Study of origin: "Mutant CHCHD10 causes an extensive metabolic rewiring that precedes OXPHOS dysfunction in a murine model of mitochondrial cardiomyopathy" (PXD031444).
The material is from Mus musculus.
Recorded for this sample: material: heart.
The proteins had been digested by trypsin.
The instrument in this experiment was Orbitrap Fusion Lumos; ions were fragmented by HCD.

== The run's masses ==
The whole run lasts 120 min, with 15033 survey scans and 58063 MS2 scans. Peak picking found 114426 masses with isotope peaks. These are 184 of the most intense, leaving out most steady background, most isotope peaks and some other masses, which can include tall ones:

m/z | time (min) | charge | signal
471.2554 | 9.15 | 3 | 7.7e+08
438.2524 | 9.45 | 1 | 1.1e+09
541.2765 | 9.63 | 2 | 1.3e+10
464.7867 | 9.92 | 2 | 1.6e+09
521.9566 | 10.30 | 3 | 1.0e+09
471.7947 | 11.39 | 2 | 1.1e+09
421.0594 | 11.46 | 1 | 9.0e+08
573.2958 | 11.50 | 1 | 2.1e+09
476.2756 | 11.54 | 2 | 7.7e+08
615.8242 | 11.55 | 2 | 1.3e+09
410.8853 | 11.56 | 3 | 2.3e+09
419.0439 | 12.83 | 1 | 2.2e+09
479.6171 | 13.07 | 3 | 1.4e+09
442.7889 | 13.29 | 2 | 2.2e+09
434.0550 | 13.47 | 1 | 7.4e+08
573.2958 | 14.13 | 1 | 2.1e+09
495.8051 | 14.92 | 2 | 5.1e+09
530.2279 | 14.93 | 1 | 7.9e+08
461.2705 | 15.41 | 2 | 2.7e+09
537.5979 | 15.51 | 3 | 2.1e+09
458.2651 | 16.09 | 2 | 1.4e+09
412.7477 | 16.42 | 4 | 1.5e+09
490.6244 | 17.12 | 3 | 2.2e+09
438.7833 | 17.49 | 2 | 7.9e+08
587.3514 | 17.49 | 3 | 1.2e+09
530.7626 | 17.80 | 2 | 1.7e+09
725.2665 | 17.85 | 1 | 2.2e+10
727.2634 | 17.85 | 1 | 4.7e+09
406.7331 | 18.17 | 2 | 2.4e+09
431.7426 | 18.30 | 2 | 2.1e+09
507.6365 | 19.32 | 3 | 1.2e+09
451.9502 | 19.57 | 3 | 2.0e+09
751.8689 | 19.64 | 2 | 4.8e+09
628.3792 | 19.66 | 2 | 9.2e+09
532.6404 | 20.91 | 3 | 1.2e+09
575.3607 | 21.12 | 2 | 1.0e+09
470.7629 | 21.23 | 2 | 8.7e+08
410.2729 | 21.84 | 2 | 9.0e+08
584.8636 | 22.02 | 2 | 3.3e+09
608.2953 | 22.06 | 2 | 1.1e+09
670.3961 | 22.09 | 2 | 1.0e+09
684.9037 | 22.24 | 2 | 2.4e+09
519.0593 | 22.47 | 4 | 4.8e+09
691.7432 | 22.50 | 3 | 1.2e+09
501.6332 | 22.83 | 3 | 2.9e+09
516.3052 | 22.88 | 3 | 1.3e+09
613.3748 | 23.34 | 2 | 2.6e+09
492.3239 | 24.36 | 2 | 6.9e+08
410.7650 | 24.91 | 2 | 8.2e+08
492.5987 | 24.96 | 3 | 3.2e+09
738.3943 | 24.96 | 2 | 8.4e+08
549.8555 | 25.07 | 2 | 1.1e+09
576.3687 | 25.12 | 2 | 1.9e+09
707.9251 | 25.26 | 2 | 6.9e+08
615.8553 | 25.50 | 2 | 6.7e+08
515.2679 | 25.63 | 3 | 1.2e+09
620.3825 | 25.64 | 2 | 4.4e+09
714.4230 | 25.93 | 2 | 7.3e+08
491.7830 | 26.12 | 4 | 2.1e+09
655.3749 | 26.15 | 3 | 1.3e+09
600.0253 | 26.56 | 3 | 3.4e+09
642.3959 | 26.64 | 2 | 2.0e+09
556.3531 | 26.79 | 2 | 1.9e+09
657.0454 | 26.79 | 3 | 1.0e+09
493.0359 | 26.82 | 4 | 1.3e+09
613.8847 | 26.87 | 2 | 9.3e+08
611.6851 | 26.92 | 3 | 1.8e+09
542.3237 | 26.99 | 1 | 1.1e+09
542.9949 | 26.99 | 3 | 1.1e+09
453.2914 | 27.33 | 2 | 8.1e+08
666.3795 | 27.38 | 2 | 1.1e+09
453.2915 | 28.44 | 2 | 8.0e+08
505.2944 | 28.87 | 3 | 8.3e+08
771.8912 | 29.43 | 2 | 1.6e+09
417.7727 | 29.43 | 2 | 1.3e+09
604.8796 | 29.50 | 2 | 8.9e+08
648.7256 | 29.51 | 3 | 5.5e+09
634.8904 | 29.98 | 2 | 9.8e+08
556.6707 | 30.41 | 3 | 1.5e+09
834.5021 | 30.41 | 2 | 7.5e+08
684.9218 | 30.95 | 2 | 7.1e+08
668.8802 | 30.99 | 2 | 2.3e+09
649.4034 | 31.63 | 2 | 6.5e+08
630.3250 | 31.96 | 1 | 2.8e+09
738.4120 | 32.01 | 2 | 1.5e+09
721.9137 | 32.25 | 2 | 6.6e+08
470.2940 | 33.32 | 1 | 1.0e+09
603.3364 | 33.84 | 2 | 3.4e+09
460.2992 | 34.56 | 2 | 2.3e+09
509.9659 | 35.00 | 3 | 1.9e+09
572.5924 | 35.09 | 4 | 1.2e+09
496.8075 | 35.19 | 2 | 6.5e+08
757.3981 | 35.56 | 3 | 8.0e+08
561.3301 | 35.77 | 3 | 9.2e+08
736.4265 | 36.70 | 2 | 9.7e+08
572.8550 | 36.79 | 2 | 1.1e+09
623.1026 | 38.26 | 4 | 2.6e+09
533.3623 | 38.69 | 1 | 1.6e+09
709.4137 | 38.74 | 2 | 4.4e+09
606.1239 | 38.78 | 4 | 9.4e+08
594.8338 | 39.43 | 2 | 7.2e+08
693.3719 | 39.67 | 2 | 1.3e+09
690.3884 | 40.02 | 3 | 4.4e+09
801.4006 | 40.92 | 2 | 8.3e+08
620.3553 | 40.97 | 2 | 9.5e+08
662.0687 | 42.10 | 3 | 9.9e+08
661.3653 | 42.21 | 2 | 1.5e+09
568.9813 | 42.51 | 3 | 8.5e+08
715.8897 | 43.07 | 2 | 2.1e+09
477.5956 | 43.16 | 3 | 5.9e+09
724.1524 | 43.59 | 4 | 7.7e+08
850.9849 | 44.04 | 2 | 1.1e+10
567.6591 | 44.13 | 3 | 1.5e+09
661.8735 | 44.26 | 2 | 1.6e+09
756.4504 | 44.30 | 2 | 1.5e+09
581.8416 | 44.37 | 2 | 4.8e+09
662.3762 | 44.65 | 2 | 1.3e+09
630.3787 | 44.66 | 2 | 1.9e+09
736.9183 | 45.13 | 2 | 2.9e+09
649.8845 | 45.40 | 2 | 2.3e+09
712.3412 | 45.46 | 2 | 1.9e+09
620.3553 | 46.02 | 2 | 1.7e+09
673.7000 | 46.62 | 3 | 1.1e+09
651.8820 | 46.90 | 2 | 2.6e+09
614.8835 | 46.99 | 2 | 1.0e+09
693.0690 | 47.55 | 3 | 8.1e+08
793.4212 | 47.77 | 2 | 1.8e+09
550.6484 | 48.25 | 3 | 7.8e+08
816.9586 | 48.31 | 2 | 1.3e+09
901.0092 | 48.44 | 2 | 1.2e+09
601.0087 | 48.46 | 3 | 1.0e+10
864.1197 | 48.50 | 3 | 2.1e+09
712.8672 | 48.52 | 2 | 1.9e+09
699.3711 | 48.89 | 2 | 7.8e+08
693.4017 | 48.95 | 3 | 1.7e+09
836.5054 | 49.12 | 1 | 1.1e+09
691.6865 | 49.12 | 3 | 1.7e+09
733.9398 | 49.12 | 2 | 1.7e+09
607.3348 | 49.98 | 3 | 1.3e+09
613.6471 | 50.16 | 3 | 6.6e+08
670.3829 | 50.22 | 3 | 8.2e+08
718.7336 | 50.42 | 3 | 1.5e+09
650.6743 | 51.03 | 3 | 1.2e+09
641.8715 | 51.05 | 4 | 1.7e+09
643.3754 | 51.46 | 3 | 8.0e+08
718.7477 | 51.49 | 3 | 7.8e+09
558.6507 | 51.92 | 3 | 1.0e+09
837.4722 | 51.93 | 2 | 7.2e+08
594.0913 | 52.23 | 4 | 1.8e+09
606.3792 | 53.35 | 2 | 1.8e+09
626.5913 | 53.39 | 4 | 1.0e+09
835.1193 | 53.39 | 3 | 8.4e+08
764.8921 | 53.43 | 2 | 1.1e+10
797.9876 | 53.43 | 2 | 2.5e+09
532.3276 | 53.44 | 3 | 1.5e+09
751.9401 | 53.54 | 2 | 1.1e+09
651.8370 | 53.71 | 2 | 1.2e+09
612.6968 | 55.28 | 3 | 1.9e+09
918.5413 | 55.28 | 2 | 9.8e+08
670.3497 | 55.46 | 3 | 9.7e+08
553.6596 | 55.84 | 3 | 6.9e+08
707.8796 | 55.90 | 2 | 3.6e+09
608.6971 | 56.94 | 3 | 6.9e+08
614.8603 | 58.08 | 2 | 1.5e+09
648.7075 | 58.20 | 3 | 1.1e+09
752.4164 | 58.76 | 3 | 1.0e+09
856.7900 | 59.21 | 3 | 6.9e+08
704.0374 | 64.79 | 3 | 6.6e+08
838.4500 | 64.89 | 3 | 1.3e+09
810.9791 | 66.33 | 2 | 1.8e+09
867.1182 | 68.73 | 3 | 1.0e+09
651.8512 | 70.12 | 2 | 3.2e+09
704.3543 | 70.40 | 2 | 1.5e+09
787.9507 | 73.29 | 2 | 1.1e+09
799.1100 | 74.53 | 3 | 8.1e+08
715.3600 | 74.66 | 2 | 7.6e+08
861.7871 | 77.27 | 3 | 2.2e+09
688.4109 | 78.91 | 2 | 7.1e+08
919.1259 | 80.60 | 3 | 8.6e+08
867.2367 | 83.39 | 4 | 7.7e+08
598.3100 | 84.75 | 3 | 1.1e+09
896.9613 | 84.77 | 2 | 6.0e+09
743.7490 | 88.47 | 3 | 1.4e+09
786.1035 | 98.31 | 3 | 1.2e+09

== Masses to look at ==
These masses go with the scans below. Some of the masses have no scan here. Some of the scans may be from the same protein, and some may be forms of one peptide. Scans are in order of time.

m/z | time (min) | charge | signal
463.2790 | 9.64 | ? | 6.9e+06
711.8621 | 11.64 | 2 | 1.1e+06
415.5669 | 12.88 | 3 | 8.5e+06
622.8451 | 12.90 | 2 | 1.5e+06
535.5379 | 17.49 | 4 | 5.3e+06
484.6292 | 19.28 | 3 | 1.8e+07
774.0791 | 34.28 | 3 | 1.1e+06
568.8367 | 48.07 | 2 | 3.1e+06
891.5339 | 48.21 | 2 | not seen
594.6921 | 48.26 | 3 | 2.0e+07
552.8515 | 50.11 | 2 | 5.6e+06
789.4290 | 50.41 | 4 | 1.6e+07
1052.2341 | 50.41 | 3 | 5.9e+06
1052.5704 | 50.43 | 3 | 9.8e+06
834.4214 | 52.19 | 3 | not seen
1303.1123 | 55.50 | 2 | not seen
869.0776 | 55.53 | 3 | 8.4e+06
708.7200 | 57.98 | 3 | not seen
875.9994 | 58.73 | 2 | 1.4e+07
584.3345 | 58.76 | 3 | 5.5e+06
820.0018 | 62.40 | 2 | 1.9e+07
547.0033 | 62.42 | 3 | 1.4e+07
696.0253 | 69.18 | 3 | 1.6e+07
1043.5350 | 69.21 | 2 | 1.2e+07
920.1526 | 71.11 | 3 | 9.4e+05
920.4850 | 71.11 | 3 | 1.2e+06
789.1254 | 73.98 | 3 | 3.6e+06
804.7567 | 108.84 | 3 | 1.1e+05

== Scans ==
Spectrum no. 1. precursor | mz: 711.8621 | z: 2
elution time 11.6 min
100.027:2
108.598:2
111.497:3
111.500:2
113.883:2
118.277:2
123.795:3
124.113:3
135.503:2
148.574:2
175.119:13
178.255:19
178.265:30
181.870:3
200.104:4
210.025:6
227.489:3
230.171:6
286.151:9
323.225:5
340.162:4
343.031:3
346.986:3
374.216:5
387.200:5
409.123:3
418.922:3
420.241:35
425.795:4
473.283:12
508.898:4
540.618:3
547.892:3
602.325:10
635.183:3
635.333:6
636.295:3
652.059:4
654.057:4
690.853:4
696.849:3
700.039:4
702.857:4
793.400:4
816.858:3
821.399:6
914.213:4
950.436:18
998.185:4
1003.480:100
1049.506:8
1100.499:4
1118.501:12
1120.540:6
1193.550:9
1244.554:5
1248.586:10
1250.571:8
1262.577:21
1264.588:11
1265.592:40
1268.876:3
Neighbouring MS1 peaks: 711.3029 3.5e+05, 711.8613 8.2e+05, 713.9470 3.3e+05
Top candidate: [+304.2071]-N[+0.9840]SQGEEVAQR
Reliability: 99%
Ion assignments: [(175.119, "y1+"), (200.104, "int(AQ)"), (286.151, "y2-NH3+"), (374.216, "y3+"), (420.241, "b1+"), (473.283, "y4+"), (602.325, "y5+"), (635.333, "b3+"), (702.857, "precursor-H2O++"), (793.400, "a5+"), (821.399, "b5+"), (950.436, "b6+"), (1003.480, "y9+"), (1049.506, "b7+"), (1120.540, "b8+")]

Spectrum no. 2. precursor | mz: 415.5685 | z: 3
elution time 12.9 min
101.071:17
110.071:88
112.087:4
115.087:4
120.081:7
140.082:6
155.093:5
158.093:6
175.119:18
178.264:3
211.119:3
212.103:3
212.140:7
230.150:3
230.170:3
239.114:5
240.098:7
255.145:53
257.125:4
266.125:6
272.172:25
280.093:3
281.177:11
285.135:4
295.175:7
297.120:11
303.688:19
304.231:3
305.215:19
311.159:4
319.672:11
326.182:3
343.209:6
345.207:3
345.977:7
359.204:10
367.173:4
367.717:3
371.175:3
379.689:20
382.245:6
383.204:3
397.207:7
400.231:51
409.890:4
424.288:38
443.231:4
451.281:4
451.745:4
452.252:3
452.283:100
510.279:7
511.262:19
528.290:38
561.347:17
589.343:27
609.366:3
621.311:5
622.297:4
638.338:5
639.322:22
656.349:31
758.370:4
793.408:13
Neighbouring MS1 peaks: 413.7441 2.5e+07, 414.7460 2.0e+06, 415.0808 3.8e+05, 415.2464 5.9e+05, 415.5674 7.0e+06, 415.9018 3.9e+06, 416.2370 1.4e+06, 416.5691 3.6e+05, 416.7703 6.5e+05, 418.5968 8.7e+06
Top candidate: [+304.2071]-FHQQGAPR
Reliability: 90%
Ion assignments: [(101.071, "immonium Q"), (110.071, "immonium H"), (112.087, "immonium R-NH3"), (120.081, "immonium F"), (158.093, "y1-NH3+"), (175.119, "y1+"), (255.145, "y2-NH3+"), (257.125, "int(QQ)"), (266.125, "int(HQ)"), (272.172, "y2+"), (295.175, "b2++"), (305.215, "cleaved tag"), (326.182, "y3-NH3+"), (343.209, "y3+"), (359.204, "b3++"), (383.204, "y4-NH3+"), (397.207, "y7++"), (400.231, "y4+"), (409.890, "precursor-NH3+++"), (424.288, "a1+"), (443.231, "b5-NH3++"), (451.745, "b5++"), (452.283, "b1+"), (511.262, "y5-NH3+"), (528.290, "y5+"), (561.347, "a2+"), (589.343, "b2+"), (639.322, "y6-NH3+"), (656.349, "y6+"), (793.408, "y7+")]

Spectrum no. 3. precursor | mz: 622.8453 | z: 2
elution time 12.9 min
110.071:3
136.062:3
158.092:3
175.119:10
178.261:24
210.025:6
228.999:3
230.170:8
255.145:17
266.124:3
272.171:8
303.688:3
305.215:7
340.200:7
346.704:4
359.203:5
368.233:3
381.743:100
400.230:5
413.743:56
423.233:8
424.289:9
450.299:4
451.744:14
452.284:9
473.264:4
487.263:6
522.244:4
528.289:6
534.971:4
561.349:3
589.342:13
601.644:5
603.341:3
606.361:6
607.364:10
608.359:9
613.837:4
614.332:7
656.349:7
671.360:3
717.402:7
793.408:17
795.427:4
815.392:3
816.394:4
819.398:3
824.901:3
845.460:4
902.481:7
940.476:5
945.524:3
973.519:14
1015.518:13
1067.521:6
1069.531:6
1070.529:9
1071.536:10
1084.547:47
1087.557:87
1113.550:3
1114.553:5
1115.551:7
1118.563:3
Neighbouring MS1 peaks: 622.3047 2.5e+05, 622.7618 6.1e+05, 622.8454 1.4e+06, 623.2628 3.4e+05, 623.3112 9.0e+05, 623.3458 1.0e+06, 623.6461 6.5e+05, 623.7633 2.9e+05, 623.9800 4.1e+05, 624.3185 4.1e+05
Same neutral mass as scan 2, in a different charge state and at about the same time. The peaks in common include that scan's b2+, b5++, y1+, y2+, y4+, y5+, y6+ and y7+.
Top candidate: [+304.2071]-FHQQGAPR
Reliability: 99%
Ion assignments: [(110.071, "immonium H"), (158.092, "y1-NH3+"), (175.119, "y1+"), (255.145, "y2-NH3+"), (272.171, "y2+"), (305.215, "cleaved tag"), (400.230, "y4+"), (423.233, "b4++"), (424.289, "a1+"), (451.744, "b5++"), (452.284, "b1+"), (487.263, "b6++"), (528.289, "y5+"), (561.349, "a2+"), (589.342, "b2+"), (613.837, "precursor-H2O++"), (614.332, "precursor-NH3++"), (656.349, "y6+"), (717.402, "b3+"), (793.408, "y7+"), (845.460, "b4+"), (902.481, "b5+"), (945.524, "a6+"), (973.519, "b6+")]

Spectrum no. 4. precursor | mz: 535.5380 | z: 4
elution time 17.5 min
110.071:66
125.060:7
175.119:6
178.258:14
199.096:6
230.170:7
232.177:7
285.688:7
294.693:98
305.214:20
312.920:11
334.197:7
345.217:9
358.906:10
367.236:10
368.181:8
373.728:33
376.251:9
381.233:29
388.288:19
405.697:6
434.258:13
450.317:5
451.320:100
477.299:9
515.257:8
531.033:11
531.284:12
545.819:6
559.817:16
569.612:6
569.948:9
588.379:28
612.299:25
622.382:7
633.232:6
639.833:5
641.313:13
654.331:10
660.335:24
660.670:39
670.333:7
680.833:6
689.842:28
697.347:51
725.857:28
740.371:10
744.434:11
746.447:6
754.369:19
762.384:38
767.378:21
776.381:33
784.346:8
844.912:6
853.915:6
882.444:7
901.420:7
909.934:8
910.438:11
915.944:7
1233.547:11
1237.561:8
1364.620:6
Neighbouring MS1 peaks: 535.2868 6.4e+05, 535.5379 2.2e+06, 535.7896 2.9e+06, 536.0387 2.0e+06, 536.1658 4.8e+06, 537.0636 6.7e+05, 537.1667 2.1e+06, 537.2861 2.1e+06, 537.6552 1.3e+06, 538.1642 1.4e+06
Top candidate: [+304.2071]-ATQRPPYC[+57.0215]DGTHK[+304.2071]
Reliability: 99%
Ion assignments: [(110.071, "immonium H"), (294.693, "y2++"), (305.214, "cleaved tag"), (345.217, "y3++"), (373.728, "y4++"), (376.251, "b1+"), (381.233, "b4++"), (451.320, "y1+"), (477.299, "b2+"), (531.033, "precursor-H2O++++"), (531.284, "precursor-NH3++++"), (559.817, "b7++"), (588.379, "y2+"), (633.232, "int(PPYC[+57.0215]D)"), (639.833, "b8++"), (641.313, "y8++"), (680.833, "y9-H2O++"), (689.842, "y9++"), (697.347, "b9++"), (725.857, "b10++"), (744.434, "b4-NH3+"), (746.447, "y4+"), (767.378, "b11-H2O++"), (776.381, "b11++"), (844.912, "b12++"), (882.444, "y12++")]

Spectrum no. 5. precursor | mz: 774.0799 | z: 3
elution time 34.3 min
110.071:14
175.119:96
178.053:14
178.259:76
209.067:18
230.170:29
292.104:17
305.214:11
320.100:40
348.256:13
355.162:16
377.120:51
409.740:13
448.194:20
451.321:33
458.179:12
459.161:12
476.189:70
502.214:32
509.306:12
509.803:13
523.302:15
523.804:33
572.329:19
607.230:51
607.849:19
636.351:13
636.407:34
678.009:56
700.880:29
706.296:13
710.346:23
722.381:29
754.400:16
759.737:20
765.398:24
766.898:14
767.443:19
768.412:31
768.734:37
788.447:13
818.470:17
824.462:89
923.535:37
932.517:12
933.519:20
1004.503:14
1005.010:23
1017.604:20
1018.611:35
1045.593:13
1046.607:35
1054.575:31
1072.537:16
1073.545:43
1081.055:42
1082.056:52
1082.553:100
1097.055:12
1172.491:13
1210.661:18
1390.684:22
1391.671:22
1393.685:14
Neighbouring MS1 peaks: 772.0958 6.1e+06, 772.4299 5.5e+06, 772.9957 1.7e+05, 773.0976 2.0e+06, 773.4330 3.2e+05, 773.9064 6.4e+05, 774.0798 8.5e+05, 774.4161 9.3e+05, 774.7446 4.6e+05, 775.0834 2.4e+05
Top candidate: [+304.2071]-K[+304.2071]NMYEEEINETRR
Reliability: 60%
Ion assignments: [(175.119, "y1+"), (305.214, "cleaved tag"), (766.898, "b7++"), (768.412, "precursor-NH3+++"), (788.447, "y6+"), (1073.545, "b12++")]

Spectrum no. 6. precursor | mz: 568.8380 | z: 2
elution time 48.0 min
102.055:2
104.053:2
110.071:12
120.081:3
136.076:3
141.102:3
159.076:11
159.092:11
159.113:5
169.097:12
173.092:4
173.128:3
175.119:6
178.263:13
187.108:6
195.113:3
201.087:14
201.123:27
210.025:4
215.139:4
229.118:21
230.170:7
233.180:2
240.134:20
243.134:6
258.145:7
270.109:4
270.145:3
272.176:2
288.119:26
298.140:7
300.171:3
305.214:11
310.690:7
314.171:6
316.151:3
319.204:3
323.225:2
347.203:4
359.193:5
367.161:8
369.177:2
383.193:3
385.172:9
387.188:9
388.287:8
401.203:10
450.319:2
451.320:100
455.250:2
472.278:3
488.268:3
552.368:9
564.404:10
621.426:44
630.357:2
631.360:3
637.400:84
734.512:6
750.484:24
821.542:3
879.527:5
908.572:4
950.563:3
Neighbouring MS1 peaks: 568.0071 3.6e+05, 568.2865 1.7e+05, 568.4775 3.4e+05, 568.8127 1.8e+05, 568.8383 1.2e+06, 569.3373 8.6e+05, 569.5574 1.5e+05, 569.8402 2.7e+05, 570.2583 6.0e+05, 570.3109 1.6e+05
Top candidate: VSAELWK[+304.2071]
Reliability: 95%
Ion assignments: [(102.055, "immonium E"), (159.076, "int(SA)"), (159.092, "immonium W"), (159.113, "a2+"), (169.097, "b2-H2O+"), (173.092, "int(AE-CO)"), (187.108, "b2+"), (201.087, "int(AE)"), (215.139, "int(EL-CO)"), (240.134, "b3-H2O+"), (243.134, "int(EL)"), (258.145, "b3+"), (270.109, "int(SAE-H2O)"), (272.176, "int(LW-CO)"), (288.119, "int(SAE)"), (300.171, "int(LW)"), (305.214, "cleaved tag"), (314.171, "int(AEL)"), (359.193, "a4+"), (369.177, "b4-H2O+"), (387.188, "b4+"), (401.203, "int(SAEL)"), (451.320, "y1+"), (637.400, "y2+"), (750.484, "y3+"), (879.527, "y4+"), (950.563, "y5+")]

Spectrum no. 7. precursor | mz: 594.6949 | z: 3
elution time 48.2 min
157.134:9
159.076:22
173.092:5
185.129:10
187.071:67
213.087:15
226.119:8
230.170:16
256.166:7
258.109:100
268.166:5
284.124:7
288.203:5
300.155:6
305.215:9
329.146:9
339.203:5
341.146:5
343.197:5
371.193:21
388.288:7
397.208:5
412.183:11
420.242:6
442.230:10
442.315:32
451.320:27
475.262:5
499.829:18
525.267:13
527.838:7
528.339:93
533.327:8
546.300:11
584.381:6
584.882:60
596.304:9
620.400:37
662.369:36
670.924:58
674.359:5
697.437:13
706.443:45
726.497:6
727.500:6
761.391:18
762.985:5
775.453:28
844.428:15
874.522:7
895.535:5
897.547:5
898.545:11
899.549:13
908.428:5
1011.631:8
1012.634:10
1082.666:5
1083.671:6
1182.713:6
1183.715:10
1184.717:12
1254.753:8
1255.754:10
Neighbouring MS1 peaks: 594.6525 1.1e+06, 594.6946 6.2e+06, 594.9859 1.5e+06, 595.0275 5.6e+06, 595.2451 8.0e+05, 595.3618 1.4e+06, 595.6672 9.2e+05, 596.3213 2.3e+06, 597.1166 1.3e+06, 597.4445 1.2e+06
Top candidate: DAALATALGDK[+304.2071]K[+304.2071]
Reliability: 99%
Ion assignments: [(157.134, "int(AL-CO)"), (159.076, "a2+"), (173.092, "int(AT)"), (185.129, "int(AL)"), (187.071, "b2+"), (256.166, "int(AAL)"), (258.109, "b3+"), (305.215, "cleaved tag"), (343.197, "a4+"), (371.193, "b4+"), (442.230, "b5+"), (442.315, "y2++"), (451.320, "y1+"), (499.829, "y3++"), (525.267, "b6-H2O+"), (528.339, "y4++"), (584.882, "y5++"), (596.304, "b7-H2O+"), (620.400, "y6++"), (670.924, "y7++"), (697.437, "y8-H2O++"), (706.443, "y8++"), (762.985, "y9++")]

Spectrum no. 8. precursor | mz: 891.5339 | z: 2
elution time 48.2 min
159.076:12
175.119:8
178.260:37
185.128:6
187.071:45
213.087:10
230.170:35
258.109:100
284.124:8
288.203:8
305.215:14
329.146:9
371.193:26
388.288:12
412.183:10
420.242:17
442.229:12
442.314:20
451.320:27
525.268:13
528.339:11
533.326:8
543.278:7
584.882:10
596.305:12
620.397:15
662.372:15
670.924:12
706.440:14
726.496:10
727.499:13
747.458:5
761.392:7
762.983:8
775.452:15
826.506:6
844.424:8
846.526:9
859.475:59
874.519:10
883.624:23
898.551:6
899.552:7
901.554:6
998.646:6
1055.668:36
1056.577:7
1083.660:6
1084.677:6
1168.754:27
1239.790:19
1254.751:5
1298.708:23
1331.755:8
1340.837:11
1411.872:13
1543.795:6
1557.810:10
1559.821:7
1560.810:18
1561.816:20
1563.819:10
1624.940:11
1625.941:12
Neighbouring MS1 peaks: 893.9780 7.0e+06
The same neutral mass as scan 7, in a different charge state and at about the same time. Shared peaks include that scan's b3+, b4+, b5+, y1+, y6++, y7++, y8++ and y9++.
Top candidate: DAALATALGDK[+304.2071]K[+304.2071]
Reliability: 99%
Ion assignments: [(159.076, "a2+"), (185.128, "int(AL)"), (187.071, "b2+"), (258.109, "b3+"), (305.215, "cleaved tag"), (371.193, "b4+"), (442.229, "b5+"), (451.320, "y1+"), (525.268, "b6-H2O+"), (543.278, "b6+"), (596.305, "b7-H2O+"), (620.397, "y6++"), (670.924, "y7++"), (706.440, "y8++"), (762.983, "y9++"), (883.624, "y2+"), (998.646, "y3+"), (1055.668, "y4+"), (1168.754, "y5+"), (1239.790, "y6+"), (1331.755, "b11+"), (1340.837, "y7+"), (1411.872, "y8+")]

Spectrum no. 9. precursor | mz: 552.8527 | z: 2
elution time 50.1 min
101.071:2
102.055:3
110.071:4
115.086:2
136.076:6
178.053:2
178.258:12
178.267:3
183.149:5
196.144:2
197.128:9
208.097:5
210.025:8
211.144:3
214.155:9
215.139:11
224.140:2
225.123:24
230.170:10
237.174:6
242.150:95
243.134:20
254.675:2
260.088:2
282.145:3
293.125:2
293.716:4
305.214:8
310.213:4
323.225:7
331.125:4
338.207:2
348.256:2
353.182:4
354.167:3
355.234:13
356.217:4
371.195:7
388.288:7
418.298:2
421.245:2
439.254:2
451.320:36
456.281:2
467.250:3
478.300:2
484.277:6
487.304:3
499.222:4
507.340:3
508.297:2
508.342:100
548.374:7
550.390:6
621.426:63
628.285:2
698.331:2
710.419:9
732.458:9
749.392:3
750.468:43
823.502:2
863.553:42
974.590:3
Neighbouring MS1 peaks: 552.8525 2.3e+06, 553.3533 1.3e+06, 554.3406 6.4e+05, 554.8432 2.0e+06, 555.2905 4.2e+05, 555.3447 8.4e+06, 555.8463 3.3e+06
Top candidate: LQIELGK[+304.2071]
Reliability: 65%
Could also be: LQIEIGK[+304.2071] [30%]
The I/L forms fit the peaks equally well.
Ion assignments (best match): [(101.071, "immonium Q"), (102.055, "immonium E"), (214.155, "a2+"), (215.139, "int(IE-CO)"), (224.140, "b2-H2O+"), (225.123, "b2-NH3+"), (242.150, "b2+"), (243.134, "int(IE)"), (305.214, "cleaved tag"), (338.207, "b3-NH3+"), (353.182, "int(QIE-H2O)"), (355.234, "b3+"), (356.217, "int(IEL)"), (371.195, "int(QIE)"), (451.320, "y1+"), (456.281, "a4+"), (467.250, "b4-NH3+"), (484.277, "b4+"), (487.304, "y6-H2O++"), (508.342, "y2+"), (621.426, "y3+"), (732.458, "y4-H2O+"), (750.468, "y4+"), (863.553, "y5+"), (974.590, "y6-NH3+")]

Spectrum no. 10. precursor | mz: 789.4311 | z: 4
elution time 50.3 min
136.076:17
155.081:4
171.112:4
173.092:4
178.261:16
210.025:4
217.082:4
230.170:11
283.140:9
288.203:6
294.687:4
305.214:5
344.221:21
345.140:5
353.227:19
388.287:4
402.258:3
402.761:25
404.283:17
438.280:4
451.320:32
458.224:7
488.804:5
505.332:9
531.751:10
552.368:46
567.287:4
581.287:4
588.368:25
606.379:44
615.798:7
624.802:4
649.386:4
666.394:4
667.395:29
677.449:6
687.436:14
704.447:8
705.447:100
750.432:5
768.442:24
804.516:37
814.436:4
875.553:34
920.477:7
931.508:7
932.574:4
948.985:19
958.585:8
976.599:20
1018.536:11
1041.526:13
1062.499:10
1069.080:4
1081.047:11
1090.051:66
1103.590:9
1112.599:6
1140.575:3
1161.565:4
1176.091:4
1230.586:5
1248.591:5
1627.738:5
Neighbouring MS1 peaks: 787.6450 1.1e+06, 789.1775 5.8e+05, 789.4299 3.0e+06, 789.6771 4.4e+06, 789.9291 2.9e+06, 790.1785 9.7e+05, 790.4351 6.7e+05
Top candidate: [+304.2071]-VTTVVATPGQGPDRPQEVSYTDTK[+304.2071]
Reliability: 99%
Ion assignments: [(136.076, "immonium Y"), (155.081, "int(PG)"), (171.112, "int(VA)"), (173.092, "int(AT)"), (217.082, "int(TD)"), (283.140, "int(PGQ)"), (305.214, "cleaved tag"), (404.283, "b1+"), (451.320, "y1+"), (505.332, "b2+"), (552.368, "y2+"), (588.368, "b3-H2O+"), (606.379, "b3+"), (649.386, "y3-H2O+"), (667.395, "y3+"), (677.449, "a4+"), (687.436, "b4-H2O+"), (705.447, "b4+"), (750.432, "y4-H2O+"), (768.442, "y4+"), (804.516, "b5+"), (814.436, "y11++"), (875.553, "b6+"), (920.477, "y13++"), (931.508, "y5+"), (948.985, "y14++"), (958.585, "b7-H2O+"), (976.599, "b7+"), (1018.536, "y6+"), (1041.526, "y16++"), (1069.080, "b18++"), (1081.047, "y17-H2O++"), (1090.051, "y17++"), (1103.590, "b19-H2O++"), (1112.599, "b19++"), (1140.575, "y18++"), (1176.091, "y19++")]

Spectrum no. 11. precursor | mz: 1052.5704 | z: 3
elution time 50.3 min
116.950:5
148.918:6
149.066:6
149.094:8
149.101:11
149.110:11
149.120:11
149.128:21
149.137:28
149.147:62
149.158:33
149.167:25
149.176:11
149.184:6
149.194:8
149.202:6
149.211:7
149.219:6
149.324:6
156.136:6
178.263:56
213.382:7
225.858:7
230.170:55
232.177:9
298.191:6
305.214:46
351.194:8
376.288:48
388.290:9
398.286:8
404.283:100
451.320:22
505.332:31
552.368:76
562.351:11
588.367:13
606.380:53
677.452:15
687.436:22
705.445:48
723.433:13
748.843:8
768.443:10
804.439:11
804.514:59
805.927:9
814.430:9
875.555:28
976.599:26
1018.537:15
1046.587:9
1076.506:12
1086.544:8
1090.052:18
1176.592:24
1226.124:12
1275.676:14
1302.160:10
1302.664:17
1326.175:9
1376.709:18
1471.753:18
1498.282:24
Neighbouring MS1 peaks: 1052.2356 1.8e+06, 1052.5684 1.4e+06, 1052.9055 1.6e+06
Top candidate: [+304.2071]-VTTVVATPGQGPDRPQEVSYTDTK[+304.2071] selected as M+1
Reliability: 85%
Ion assignments: [(305.214, "cleaved tag"), (376.288, "a1+"), (404.283, "b1+"), (451.320, "y1+"), (505.332, "b2+"), (552.368, "y2+"), (588.367, "b3-H2O+"), (606.380, "b3+"), (677.452, "a4+"), (687.436, "b4-H2O+"), (705.445, "b4+"), (768.443, "y4+"), (804.514, "b5+"), (805.927, "y11-NH3++"), (814.430, "y11++"), (875.555, "b6+"), (976.599, "b7+"), (1018.537, "y6+"), (1090.052, "y17++"), (1302.160, "b22++"), (1302.664, "b22++ iso1"), (1471.753, "y10+")]

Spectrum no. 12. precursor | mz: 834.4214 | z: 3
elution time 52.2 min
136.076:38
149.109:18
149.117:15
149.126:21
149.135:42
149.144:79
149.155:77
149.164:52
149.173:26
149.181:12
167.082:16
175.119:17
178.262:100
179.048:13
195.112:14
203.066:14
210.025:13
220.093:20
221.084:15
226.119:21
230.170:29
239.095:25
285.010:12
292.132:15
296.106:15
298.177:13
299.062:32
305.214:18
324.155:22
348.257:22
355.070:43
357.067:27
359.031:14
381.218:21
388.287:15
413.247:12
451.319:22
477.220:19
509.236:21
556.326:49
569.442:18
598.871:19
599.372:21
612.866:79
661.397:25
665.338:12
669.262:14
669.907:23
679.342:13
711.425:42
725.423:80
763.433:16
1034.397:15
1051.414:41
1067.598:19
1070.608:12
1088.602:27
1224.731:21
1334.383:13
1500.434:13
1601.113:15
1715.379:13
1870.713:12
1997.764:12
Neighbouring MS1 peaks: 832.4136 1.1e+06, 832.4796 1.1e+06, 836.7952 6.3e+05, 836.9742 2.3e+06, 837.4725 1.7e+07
Top candidate: [+304.2071]-ENMK[+304.2071]LPQPPEGQC[+57.0215]YSN selected as M+1
Reliability: 85%
Ion assignments: [(136.076, "immonium Y"), (203.066, "y2-NH3+"), (220.093, "y2+"), (305.214, "cleaved tag"), (324.155, "int(PPE)"), (509.236, "int(PPEGQ)"), (556.326, "b4++"), (612.866, "b5++"), (661.397, "b6++"), (669.262, "int(PPEGQC[+57.0215])"), (679.342, "b3+"), (725.423, "b7++"), (1034.397, "y9-NH3+"), (1051.414, "y9+"), (1224.731, "b5+")]

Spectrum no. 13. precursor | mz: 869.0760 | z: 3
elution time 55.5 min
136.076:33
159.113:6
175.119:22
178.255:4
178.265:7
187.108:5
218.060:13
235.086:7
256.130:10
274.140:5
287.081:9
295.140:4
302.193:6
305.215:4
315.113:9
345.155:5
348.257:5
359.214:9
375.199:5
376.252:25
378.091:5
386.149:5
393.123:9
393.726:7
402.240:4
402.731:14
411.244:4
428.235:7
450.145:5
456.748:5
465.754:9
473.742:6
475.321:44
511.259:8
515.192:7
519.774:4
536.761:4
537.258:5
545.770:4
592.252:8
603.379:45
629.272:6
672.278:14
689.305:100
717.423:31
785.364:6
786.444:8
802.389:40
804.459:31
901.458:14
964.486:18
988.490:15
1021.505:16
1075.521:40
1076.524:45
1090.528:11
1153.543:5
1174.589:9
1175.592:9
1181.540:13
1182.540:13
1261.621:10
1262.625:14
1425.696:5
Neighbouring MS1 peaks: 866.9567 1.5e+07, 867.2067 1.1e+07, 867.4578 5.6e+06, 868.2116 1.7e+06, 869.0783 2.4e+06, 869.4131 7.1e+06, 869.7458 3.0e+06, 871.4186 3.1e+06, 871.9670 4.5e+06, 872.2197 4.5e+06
Top candidate: [+304.2071]-AVQNSC[+57.0215]GC[+57.0215]YSVSSVLPGC[+57.0215]AER
Reliability: 99%
Ion assignments: [(136.076, "immonium Y"), (159.113, "int(SV-CO)"), (175.119, "y1+"), (187.108, "int(SV)"), (218.060, "int(C[+57.0215]G)"), (256.130, "int(SVS-H2O)"), (274.140, "int(SVS)"), (305.215, "cleaved tag"), (315.113, "int(PGC[+57.0215])"), (345.155, "y6++"), (348.257, "a1+"), (375.199, "y3+"), (376.252, "b1+"), (378.091, "int(C[+57.0215]GC[+57.0215])"), (386.149, "int(PGC[+57.0215]A)"), (475.321, "b2+"), (515.192, "int(PGC[+57.0215]AE)"), (592.252, "y5+"), (603.379, "b3+"), (672.278, "y6-NH3+"), (689.305, "y6+"), (717.423, "b4+"), (785.364, "y7-NH3+"), (786.444, "b5-H2O+"), (802.389, "y7+"), (804.459, "b5+"), (901.458, "y8+"), (964.486, "b6+"), (988.490, "y9+"), (1021.505, "b7+"), (1075.521, "y10+"), (1076.524, "y10+ iso1"), (1153.543, "a8+"), (1174.589, "y11+"), (1175.592, "y11+ iso1"), (1181.540, "b8+"), (1182.540, "b8+ iso1"), (1261.621, "y12+"), (1262.625, "y12+ iso1")]

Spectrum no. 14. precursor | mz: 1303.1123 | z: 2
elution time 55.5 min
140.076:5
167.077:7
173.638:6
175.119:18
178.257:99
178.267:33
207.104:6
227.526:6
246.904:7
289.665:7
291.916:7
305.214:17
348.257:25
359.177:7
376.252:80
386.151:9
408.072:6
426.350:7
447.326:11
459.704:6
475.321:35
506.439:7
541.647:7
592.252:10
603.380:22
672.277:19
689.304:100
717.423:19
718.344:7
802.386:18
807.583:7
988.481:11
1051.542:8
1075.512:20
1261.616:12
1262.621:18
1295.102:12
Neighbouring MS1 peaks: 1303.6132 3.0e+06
Same neutral mass as scan 13, at another charge and at about the same time. Shared peaks include scan 13's b4+, y1+, y5+, y6+, y7+, y9+, y10+ and y12+.
Top candidate: [+304.2071]-AVQNSC[+57.0215]GC[+57.0215]YSVSSVLPGC[+57.0215]AER
Reliability: 99%
Ion assignments: [(175.119, "y1+"), (305.214, "cleaved tag"), (348.257, "a1+"), (376.252, "b1+"), (386.151, "int(PGC[+57.0215]A)"), (447.326, "a2+"), (475.321, "b2+"), (592.252, "y5+"), (603.380, "b3+"), (672.277, "y6-NH3+"), (689.304, "y6+"), (717.423, "b4+"), (802.386, "y7+"), (988.481, "y9+"), (1075.512, "y10+"), (1261.616, "y12+"), (1262.621, "y12+ iso1")]

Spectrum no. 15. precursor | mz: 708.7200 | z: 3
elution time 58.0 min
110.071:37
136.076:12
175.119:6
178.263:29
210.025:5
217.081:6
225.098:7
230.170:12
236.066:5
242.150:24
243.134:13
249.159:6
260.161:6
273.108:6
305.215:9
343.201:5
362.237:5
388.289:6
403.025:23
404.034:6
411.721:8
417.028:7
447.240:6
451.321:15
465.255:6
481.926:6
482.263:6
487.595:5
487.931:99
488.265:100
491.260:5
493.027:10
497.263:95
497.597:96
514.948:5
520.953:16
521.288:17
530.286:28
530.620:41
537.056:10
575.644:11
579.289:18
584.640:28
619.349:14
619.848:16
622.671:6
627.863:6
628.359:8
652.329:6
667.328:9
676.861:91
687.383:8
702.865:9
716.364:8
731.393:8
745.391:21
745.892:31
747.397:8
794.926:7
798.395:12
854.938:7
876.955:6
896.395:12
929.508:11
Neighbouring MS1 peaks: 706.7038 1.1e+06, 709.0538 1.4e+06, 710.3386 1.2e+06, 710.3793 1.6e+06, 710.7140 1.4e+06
Top candidate: no reliable match

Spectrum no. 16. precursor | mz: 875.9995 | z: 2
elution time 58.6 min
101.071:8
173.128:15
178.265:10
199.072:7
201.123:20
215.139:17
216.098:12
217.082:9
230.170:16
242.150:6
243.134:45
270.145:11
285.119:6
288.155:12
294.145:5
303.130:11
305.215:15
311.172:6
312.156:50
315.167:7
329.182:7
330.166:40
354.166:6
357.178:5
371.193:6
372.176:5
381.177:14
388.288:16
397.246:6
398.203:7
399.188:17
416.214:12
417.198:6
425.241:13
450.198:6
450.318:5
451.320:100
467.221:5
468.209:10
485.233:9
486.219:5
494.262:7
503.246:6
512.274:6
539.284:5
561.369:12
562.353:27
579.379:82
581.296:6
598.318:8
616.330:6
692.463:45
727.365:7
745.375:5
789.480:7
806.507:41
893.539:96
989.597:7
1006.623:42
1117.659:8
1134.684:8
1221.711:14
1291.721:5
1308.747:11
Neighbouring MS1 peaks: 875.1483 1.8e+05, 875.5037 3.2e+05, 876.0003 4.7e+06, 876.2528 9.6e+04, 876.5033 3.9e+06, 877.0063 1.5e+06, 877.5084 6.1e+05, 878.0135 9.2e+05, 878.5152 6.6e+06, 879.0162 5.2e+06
Top candidate: IESLSSQLSNLQK[+304.2071]
Reliability: 99%
Ion assignments: [(101.071, "immonium Q"), (173.128, "int(SL-CO)"), (199.072, "int(ES-H2O)"), (201.123, "int(SL)"), (215.139, "a2+"), (216.098, "int(SQ)"), (217.082, "int(ES)"), (242.150, "int(QL)"), (243.134, "b2+"), (270.145, "int(SLS-H2O)"), (285.119, "int(SSQ-H2O)"), (288.155, "int(SLS)"), (303.130, "int(SSQ)"), (305.215, "cleaved tag"), (311.172, "int(SQL-H2O)"), (312.156, "b3-H2O+"), (315.167, "int(LSN)"), (329.182, "int(SQL)"), (330.166, "b3+"), (416.214, "int(LSSQ)"), (417.198, "int(ESLS)"), (425.241, "b4-H2O+"), (451.320, "y1+"), (512.274, "b5-H2O+"), (561.369, "y2-H2O+"), (562.353, "y2-NH3+"), (579.379, "y2+"), (692.463, "y3+"), (727.365, "b7-H2O+"), (745.375, "b7+"), (789.480, "y4-NH3+"), (806.507, "y4+"), (893.539, "y5+"), (989.597, "y6-NH3+"), (1006.623, "y6+"), (1117.659, "y7-NH3+"), (1134.684, "y7+"), (1221.711, "y8+"), (1291.721, "y9-NH3+"), (1308.747, "y9+")]

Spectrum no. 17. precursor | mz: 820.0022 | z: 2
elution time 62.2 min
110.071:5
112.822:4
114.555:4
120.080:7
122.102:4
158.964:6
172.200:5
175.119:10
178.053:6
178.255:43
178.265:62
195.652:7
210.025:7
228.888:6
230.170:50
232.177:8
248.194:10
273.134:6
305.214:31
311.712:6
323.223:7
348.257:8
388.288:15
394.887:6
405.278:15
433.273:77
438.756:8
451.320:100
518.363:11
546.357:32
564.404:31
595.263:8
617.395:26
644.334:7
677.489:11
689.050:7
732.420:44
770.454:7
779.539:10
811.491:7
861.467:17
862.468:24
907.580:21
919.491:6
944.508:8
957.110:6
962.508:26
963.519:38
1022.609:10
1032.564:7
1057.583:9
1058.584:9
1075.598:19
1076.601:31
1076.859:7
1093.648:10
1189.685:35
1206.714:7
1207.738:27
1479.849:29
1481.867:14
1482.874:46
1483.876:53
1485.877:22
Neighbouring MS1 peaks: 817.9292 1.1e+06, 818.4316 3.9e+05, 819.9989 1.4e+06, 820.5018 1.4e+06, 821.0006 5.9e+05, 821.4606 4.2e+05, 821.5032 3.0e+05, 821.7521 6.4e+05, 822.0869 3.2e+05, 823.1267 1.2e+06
Top candidate: [+304.2071]-QLADETLLK[+304.2071]
Reliability: 99%
Ion assignments: [(305.214, "cleaved tag"), (405.278, "a1+"), (433.273, "b1+"), (451.320, "y1+"), (518.363, "a2+"), (546.357, "b2+"), (564.404, "y2+"), (617.395, "b3+"), (677.489, "y3+"), (732.420, "b4+"), (811.491, "precursor-NH3++"), (861.467, "b5+"), (907.580, "y5+"), (944.508, "b6-H2O+"), (962.508, "b6+"), (1022.609, "y6+"), (1057.583, "b7-H2O+"), (1058.584, "b7-H2O+ iso1"), (1075.598, "b7+"), (1093.648, "y7+"), (1206.714, "y8+")]

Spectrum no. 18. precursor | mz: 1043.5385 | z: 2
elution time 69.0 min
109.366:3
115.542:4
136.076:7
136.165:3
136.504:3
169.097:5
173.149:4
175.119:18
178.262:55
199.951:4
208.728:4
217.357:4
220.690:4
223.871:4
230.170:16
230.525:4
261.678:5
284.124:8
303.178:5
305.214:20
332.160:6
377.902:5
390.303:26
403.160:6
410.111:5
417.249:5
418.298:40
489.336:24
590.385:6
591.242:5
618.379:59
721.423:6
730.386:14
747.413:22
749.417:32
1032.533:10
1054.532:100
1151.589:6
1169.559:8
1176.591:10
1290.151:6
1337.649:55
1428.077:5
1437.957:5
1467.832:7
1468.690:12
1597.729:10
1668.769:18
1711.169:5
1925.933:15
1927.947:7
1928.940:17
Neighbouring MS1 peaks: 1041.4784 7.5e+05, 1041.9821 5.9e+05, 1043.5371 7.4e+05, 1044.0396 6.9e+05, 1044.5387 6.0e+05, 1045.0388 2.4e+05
Top candidate: [+304.2071]-LAEMPADSGYPAYLGAR
Reliability: 99%
Ion assignments: [(136.076, "immonium Y"), (169.097, "int(PA)"), (175.119, "y1+"), (284.124, "int(PAD)"), (303.178, "y3+"), (305.214, "cleaved tag"), (332.160, "int(YPA)"), (390.303, "a1+"), (418.298, "b1+"), (489.336, "b2+"), (590.385, "a3+"), (591.242, "int(PADSGY)"), (618.379, "b3+"), (721.423, "a4+"), (730.386, "y7-NH3+"), (747.413, "y7+"), (749.417, "b4+"), (1032.533, "b7+"), (1054.532, "y10+"), (1169.559, "y11+"), (1176.591, "b9+"), (1337.649, "y13+"), (1468.690, "y14+"), (1597.729, "y15+"), (1668.769, "y16+")]

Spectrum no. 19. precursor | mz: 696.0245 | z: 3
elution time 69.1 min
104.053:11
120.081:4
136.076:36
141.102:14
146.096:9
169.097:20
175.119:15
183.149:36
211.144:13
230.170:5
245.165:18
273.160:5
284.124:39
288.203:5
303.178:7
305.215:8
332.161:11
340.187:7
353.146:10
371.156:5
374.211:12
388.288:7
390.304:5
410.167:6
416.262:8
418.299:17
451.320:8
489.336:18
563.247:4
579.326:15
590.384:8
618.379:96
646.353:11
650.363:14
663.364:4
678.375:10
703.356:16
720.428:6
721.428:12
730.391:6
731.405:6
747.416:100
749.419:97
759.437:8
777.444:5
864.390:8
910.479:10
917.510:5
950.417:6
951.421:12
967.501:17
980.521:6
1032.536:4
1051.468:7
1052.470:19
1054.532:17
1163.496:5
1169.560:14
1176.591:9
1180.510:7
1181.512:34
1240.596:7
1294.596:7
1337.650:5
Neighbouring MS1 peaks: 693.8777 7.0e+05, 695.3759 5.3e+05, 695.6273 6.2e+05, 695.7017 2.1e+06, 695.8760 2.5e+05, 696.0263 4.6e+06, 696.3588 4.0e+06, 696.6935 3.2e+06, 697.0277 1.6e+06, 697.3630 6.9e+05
Same neutral mass as scan 18, at another charge and at about the same time. Recurring here: scan 18's b7+, b9+, y1+, y3+, y7+, y10+, y11+ and y13+.
Top candidate: [+304.2071]-LAEMPADSGYPAYLGAR
Reliability: 99%
Ion assignments: [(104.053, "immonium M"), (136.076, "immonium Y"), (141.102, "int(PA-CO)"), (169.097, "int(PA)"), (175.119, "y1+"), (284.124, "int(PAD)"), (303.178, "y3+"), (305.215, "cleaved tag"), (332.161, "int(YPA)"), (371.156, "int(PADS)"), (374.211, "y7++"), (390.304, "a1+"), (416.262, "y4+"), (418.299, "b1+"), (489.336, "b2+"), (579.326, "y5+"), (590.384, "a3+"), (618.379, "b3+"), (650.363, "y6+"), (721.428, "a4+"), (730.391, "y7-NH3+"), (731.405, "b4-H2O+"), (747.416, "y7+"), (749.419, "b4+"), (910.479, "y8+"), (917.510, "b6+"), (967.501, "y9+"), (1032.536, "b7+"), (1054.532, "y10+"), (1169.560, "y11+"), (1176.591, "b9+"), (1240.596, "y12+"), (1337.650, "y13+")]

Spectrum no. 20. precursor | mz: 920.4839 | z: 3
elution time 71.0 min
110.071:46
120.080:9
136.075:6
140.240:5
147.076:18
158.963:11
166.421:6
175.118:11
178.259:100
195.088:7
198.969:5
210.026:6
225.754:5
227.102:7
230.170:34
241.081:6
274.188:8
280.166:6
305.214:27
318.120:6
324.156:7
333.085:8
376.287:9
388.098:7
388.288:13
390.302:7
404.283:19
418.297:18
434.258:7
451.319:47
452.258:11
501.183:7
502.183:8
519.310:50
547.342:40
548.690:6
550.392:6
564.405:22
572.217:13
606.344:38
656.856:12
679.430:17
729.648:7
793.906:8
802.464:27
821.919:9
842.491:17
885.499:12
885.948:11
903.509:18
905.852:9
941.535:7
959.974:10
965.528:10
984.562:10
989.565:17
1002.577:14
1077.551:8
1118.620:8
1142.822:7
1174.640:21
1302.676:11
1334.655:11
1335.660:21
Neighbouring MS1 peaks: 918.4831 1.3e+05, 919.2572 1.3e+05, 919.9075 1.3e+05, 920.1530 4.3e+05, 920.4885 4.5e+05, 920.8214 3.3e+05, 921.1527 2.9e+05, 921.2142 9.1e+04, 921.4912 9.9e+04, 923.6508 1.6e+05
Top candidate: [+304.2071]-VDSPVTVC[+57.0215]GDIHGQFYDLK[+304.2071] selected as M+1
Reliability: 75%
Ion assignments: [(110.071, "immonium H"), (120.080, "immonium F"), (136.075, "immonium Y"), (195.088, "int(HG)"), (305.214, "cleaved tag"), (333.085, "int(C[+57.0215]GD)"), (376.287, "a1+"), (404.283, "b1+"), (451.319, "y1+"), (519.310, "b2+"), (564.405, "y2+"), (606.344, "b3+"), (679.430, "y3+"), (802.464, "b5+"), (842.491, "y4+"), (885.499, "b6-H2O+"), (903.509, "b6+"), (984.562, "b7-H2O+"), (989.565, "y5+"), (1002.577, "b7+"), (1174.640, "y7+"), (1334.655, "b10+"), (1335.660, "b10+ iso1")]

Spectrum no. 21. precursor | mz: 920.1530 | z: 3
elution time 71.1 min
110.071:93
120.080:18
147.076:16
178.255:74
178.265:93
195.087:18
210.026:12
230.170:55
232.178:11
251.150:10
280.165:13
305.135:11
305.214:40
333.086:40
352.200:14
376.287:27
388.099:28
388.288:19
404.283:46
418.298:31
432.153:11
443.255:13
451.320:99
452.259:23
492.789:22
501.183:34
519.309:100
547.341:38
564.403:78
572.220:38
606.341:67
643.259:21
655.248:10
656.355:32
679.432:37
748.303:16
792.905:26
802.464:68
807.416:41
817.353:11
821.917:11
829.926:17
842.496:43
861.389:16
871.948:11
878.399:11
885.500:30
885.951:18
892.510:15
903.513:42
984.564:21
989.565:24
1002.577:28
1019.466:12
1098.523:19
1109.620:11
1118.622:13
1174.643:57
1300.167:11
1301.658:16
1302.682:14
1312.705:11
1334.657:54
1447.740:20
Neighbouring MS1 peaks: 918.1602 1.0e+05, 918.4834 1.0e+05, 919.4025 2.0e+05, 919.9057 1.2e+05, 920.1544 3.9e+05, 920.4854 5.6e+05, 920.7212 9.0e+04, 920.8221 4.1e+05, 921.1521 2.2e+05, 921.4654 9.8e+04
Top candidate: [+304.2071]-VDSPVTVC[+57.0215]GDIHGQFYDLK[+304.2071]
Reliability: 99%
Ion assignments: [(110.071, "immonium H"), (120.080, "immonium F"), (195.087, "int(HG)"), (251.150, "int(IH)"), (305.214, "cleaved tag"), (333.086, "int(C[+57.0215]GD)"), (376.287, "a1+"), (404.283, "b1+"), (432.153, "int(VC[+57.0215]GD)"), (451.320, "y1+"), (519.309, "b2+"), (564.403, "y2+"), (606.341, "b3+"), (656.355, "y8++"), (679.432, "y3+"), (792.905, "b12++"), (802.464, "b5+"), (842.496, "y4+"), (885.500, "b6-H2O+"), (903.513, "b6+"), (984.564, "b7-H2O+"), (989.565, "y5+"), (1002.577, "b7+"), (1174.643, "y7+"), (1334.657, "b10+"), (1447.740, "b11+")]

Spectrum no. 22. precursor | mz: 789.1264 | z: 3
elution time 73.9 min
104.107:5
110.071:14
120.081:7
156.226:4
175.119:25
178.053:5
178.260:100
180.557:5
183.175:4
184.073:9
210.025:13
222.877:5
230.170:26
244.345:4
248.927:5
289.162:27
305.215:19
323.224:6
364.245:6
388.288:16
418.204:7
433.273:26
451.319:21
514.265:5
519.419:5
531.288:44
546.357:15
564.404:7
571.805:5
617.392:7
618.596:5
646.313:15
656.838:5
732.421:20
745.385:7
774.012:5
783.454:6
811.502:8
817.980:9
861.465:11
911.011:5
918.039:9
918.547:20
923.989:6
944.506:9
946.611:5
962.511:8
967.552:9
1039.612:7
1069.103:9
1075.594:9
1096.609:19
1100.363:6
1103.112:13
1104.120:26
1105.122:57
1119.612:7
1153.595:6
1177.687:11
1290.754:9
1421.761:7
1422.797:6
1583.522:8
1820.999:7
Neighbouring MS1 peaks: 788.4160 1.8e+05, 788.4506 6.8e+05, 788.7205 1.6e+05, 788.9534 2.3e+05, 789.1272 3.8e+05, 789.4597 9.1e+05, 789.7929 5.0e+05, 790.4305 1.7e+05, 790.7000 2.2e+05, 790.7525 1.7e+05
Relative to scan 17, the neutral mass is about 726.37 Da heavier. The peaks in common include scan 17's b1+, b2+, b3+, b4+, b5+, b6+ and b7+. Shifted by that mass: scan 17's y1+ to 1177.687 (y7+ here).
Top candidate: [+304.2071]-QLADETLLK[+304.2071]VDLENR
Reliability: 99%
Ion assignments: [(175.119, "y1+"), (289.162, "y2+"), (305.215, "cleaved tag"), (418.204, "y3+"), (433.273, "b1+"), (514.265, "y4-NH3+"), (531.288, "y4+"), (546.357, "b2+"), (617.392, "b3+"), (646.313, "y5+"), (732.421, "b4+"), (745.385, "y6+"), (783.454, "precursor-NH3+++"), (861.465, "b5+"), (918.039, "b11++"), (918.547, "b11++ iso1"), (944.506, "b6-H2O+"), (962.511, "b6+"), (1075.594, "b7+"), (1177.687, "y7+")]

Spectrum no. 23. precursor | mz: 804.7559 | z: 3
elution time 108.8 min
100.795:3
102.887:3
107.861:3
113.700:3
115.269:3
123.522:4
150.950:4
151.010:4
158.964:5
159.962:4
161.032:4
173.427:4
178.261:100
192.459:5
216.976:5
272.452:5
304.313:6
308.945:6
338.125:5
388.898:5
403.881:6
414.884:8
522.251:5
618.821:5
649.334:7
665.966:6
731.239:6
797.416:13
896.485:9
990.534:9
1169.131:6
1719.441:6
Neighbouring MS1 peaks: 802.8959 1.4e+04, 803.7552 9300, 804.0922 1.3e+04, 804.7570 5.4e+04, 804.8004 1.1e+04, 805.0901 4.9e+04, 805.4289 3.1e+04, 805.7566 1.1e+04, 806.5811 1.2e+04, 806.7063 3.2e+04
Top candidate: [+304.2071]-MFVDVPDNTVILDEMTLR
Reliability: 60%
Ion assignments: [(649.334, "y5+"), (797.416, "b4+"), (896.485, "b5+"), (990.534, "y8+")]

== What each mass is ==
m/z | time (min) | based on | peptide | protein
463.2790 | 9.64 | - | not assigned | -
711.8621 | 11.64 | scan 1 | [+304.2071]-N[+0.9840]SQGEEVAQR | Lmnb1
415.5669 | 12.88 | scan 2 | [+304.2071]-FHQQGAPR | Lmnb1
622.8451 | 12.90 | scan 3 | [+304.2071]-FHQQGAPR | Lmnb1
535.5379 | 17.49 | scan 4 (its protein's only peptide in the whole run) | [+304.2071]-ATQRPPYC[+57.0215]DGTHK[+304.2071] | Cisd3 (rests on one peptide)
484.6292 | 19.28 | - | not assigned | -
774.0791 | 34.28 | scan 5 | [+304.2071]-K[+304.2071]NMYEEEINETRR (uncertain) | Lmnb1, if the peptide is right
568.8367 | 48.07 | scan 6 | VSAELWK[+304.2071] | Ig-like domain-containing protein (Q9DCD9)
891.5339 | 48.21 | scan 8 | DAALATALGDK[+304.2071]K[+304.2071] | Lmnb1
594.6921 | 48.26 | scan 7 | DAALATALGDK[+304.2071]K[+304.2071] | Lmnb1
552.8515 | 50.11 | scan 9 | LQIELGK[+304.2071] (I or L uncertain) | Lmnb1 (or a close relative)
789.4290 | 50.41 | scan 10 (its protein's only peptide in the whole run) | [+304.2071]-VTTVVATPGQGPDRPQEVSYTDTK[+304.2071] | Gsk3b (rests on one peptide)
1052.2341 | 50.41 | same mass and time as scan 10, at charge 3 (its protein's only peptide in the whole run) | [+304.2071]-VTTVVATPGQGPDRPQEVSYTDTK[+304.2071] | Gsk3b (rests on one peptide)
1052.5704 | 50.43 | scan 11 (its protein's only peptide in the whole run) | [+304.2071]-VTTVVATPGQGPDRPQEVSYTDTK[+304.2071] selected as M+1 | Gsk3b (rests on one peptide)
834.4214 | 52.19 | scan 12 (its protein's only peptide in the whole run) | [+304.2071]-ENMK[+304.2071]LPQPPEGQC[+57.0215]YSN selected as M+1 | Ube2v1 (rests on one peptide)
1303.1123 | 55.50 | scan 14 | [+304.2071]-AVQNSC[+57.0215]GC[+57.0215]YSVSSVLPGC[+57.0215]AER | Ig-like domain-containing protein (Q9DCD9)
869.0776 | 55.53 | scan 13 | [+304.2071]-AVQNSC[+57.0215]GC[+57.0215]YSVSSVLPGC[+57.0215]AER | Ig-like domain-containing protein (Q9DCD9)
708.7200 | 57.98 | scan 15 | not assigned | -
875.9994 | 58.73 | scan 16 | IESLSSQLSNLQK[+304.2071] | Lmnb1
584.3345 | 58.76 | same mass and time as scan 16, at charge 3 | IESLSSQLSNLQK[+304.2071] | Lmnb1
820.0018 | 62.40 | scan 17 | [+304.2071]-QLADETLLK[+304.2071] | Lmnb1
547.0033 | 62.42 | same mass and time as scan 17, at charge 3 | [+304.2071]-QLADETLLK[+304.2071] | Lmnb1
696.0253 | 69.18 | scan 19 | [+304.2071]-LAEMPADSGYPAYLGAR | Atp6v1a
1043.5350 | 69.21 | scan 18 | [+304.2071]-LAEMPADSGYPAYLGAR | Atp6v1a
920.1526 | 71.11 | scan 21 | [+304.2071]-VDSPVTVC[+57.0215]GDIHGQFYDLK[+304.2071] | Ppp4c
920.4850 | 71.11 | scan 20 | [+304.2071]-VDSPVTVC[+57.0215]GDIHGQFYDLK[+304.2071] selected as M+1 (uncertain) | Ppp4c, if the peptide is right
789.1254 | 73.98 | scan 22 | [+304.2071]-QLADETLLK[+304.2071]VDLENR | Lmnb1
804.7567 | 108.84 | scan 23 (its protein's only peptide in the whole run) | [+304.2071]-MFVDVPDNTVILDEMTLR (uncertain) | Ccser2, if the peptide is right (rests on one peptide)

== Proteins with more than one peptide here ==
- Scans 1, 2, 3, 7, 8, 9, 16, 17 and 22: 7 peptides of Lamin-B1 (Lmnb1, P14733). These scans cover residues 104-110, 147-158, 184-198, 301-313, 534-543 and 572-579 of its 588 residues. 1 of the peptides could also come from a close relative. Scan 5 may belong here too.
- Scans 6, 13 and 14: 2 peptides of Ig-like domain-containing protein (Q9DCD9). These scans cover residues 248-268 and 373-379 of its 426 residues.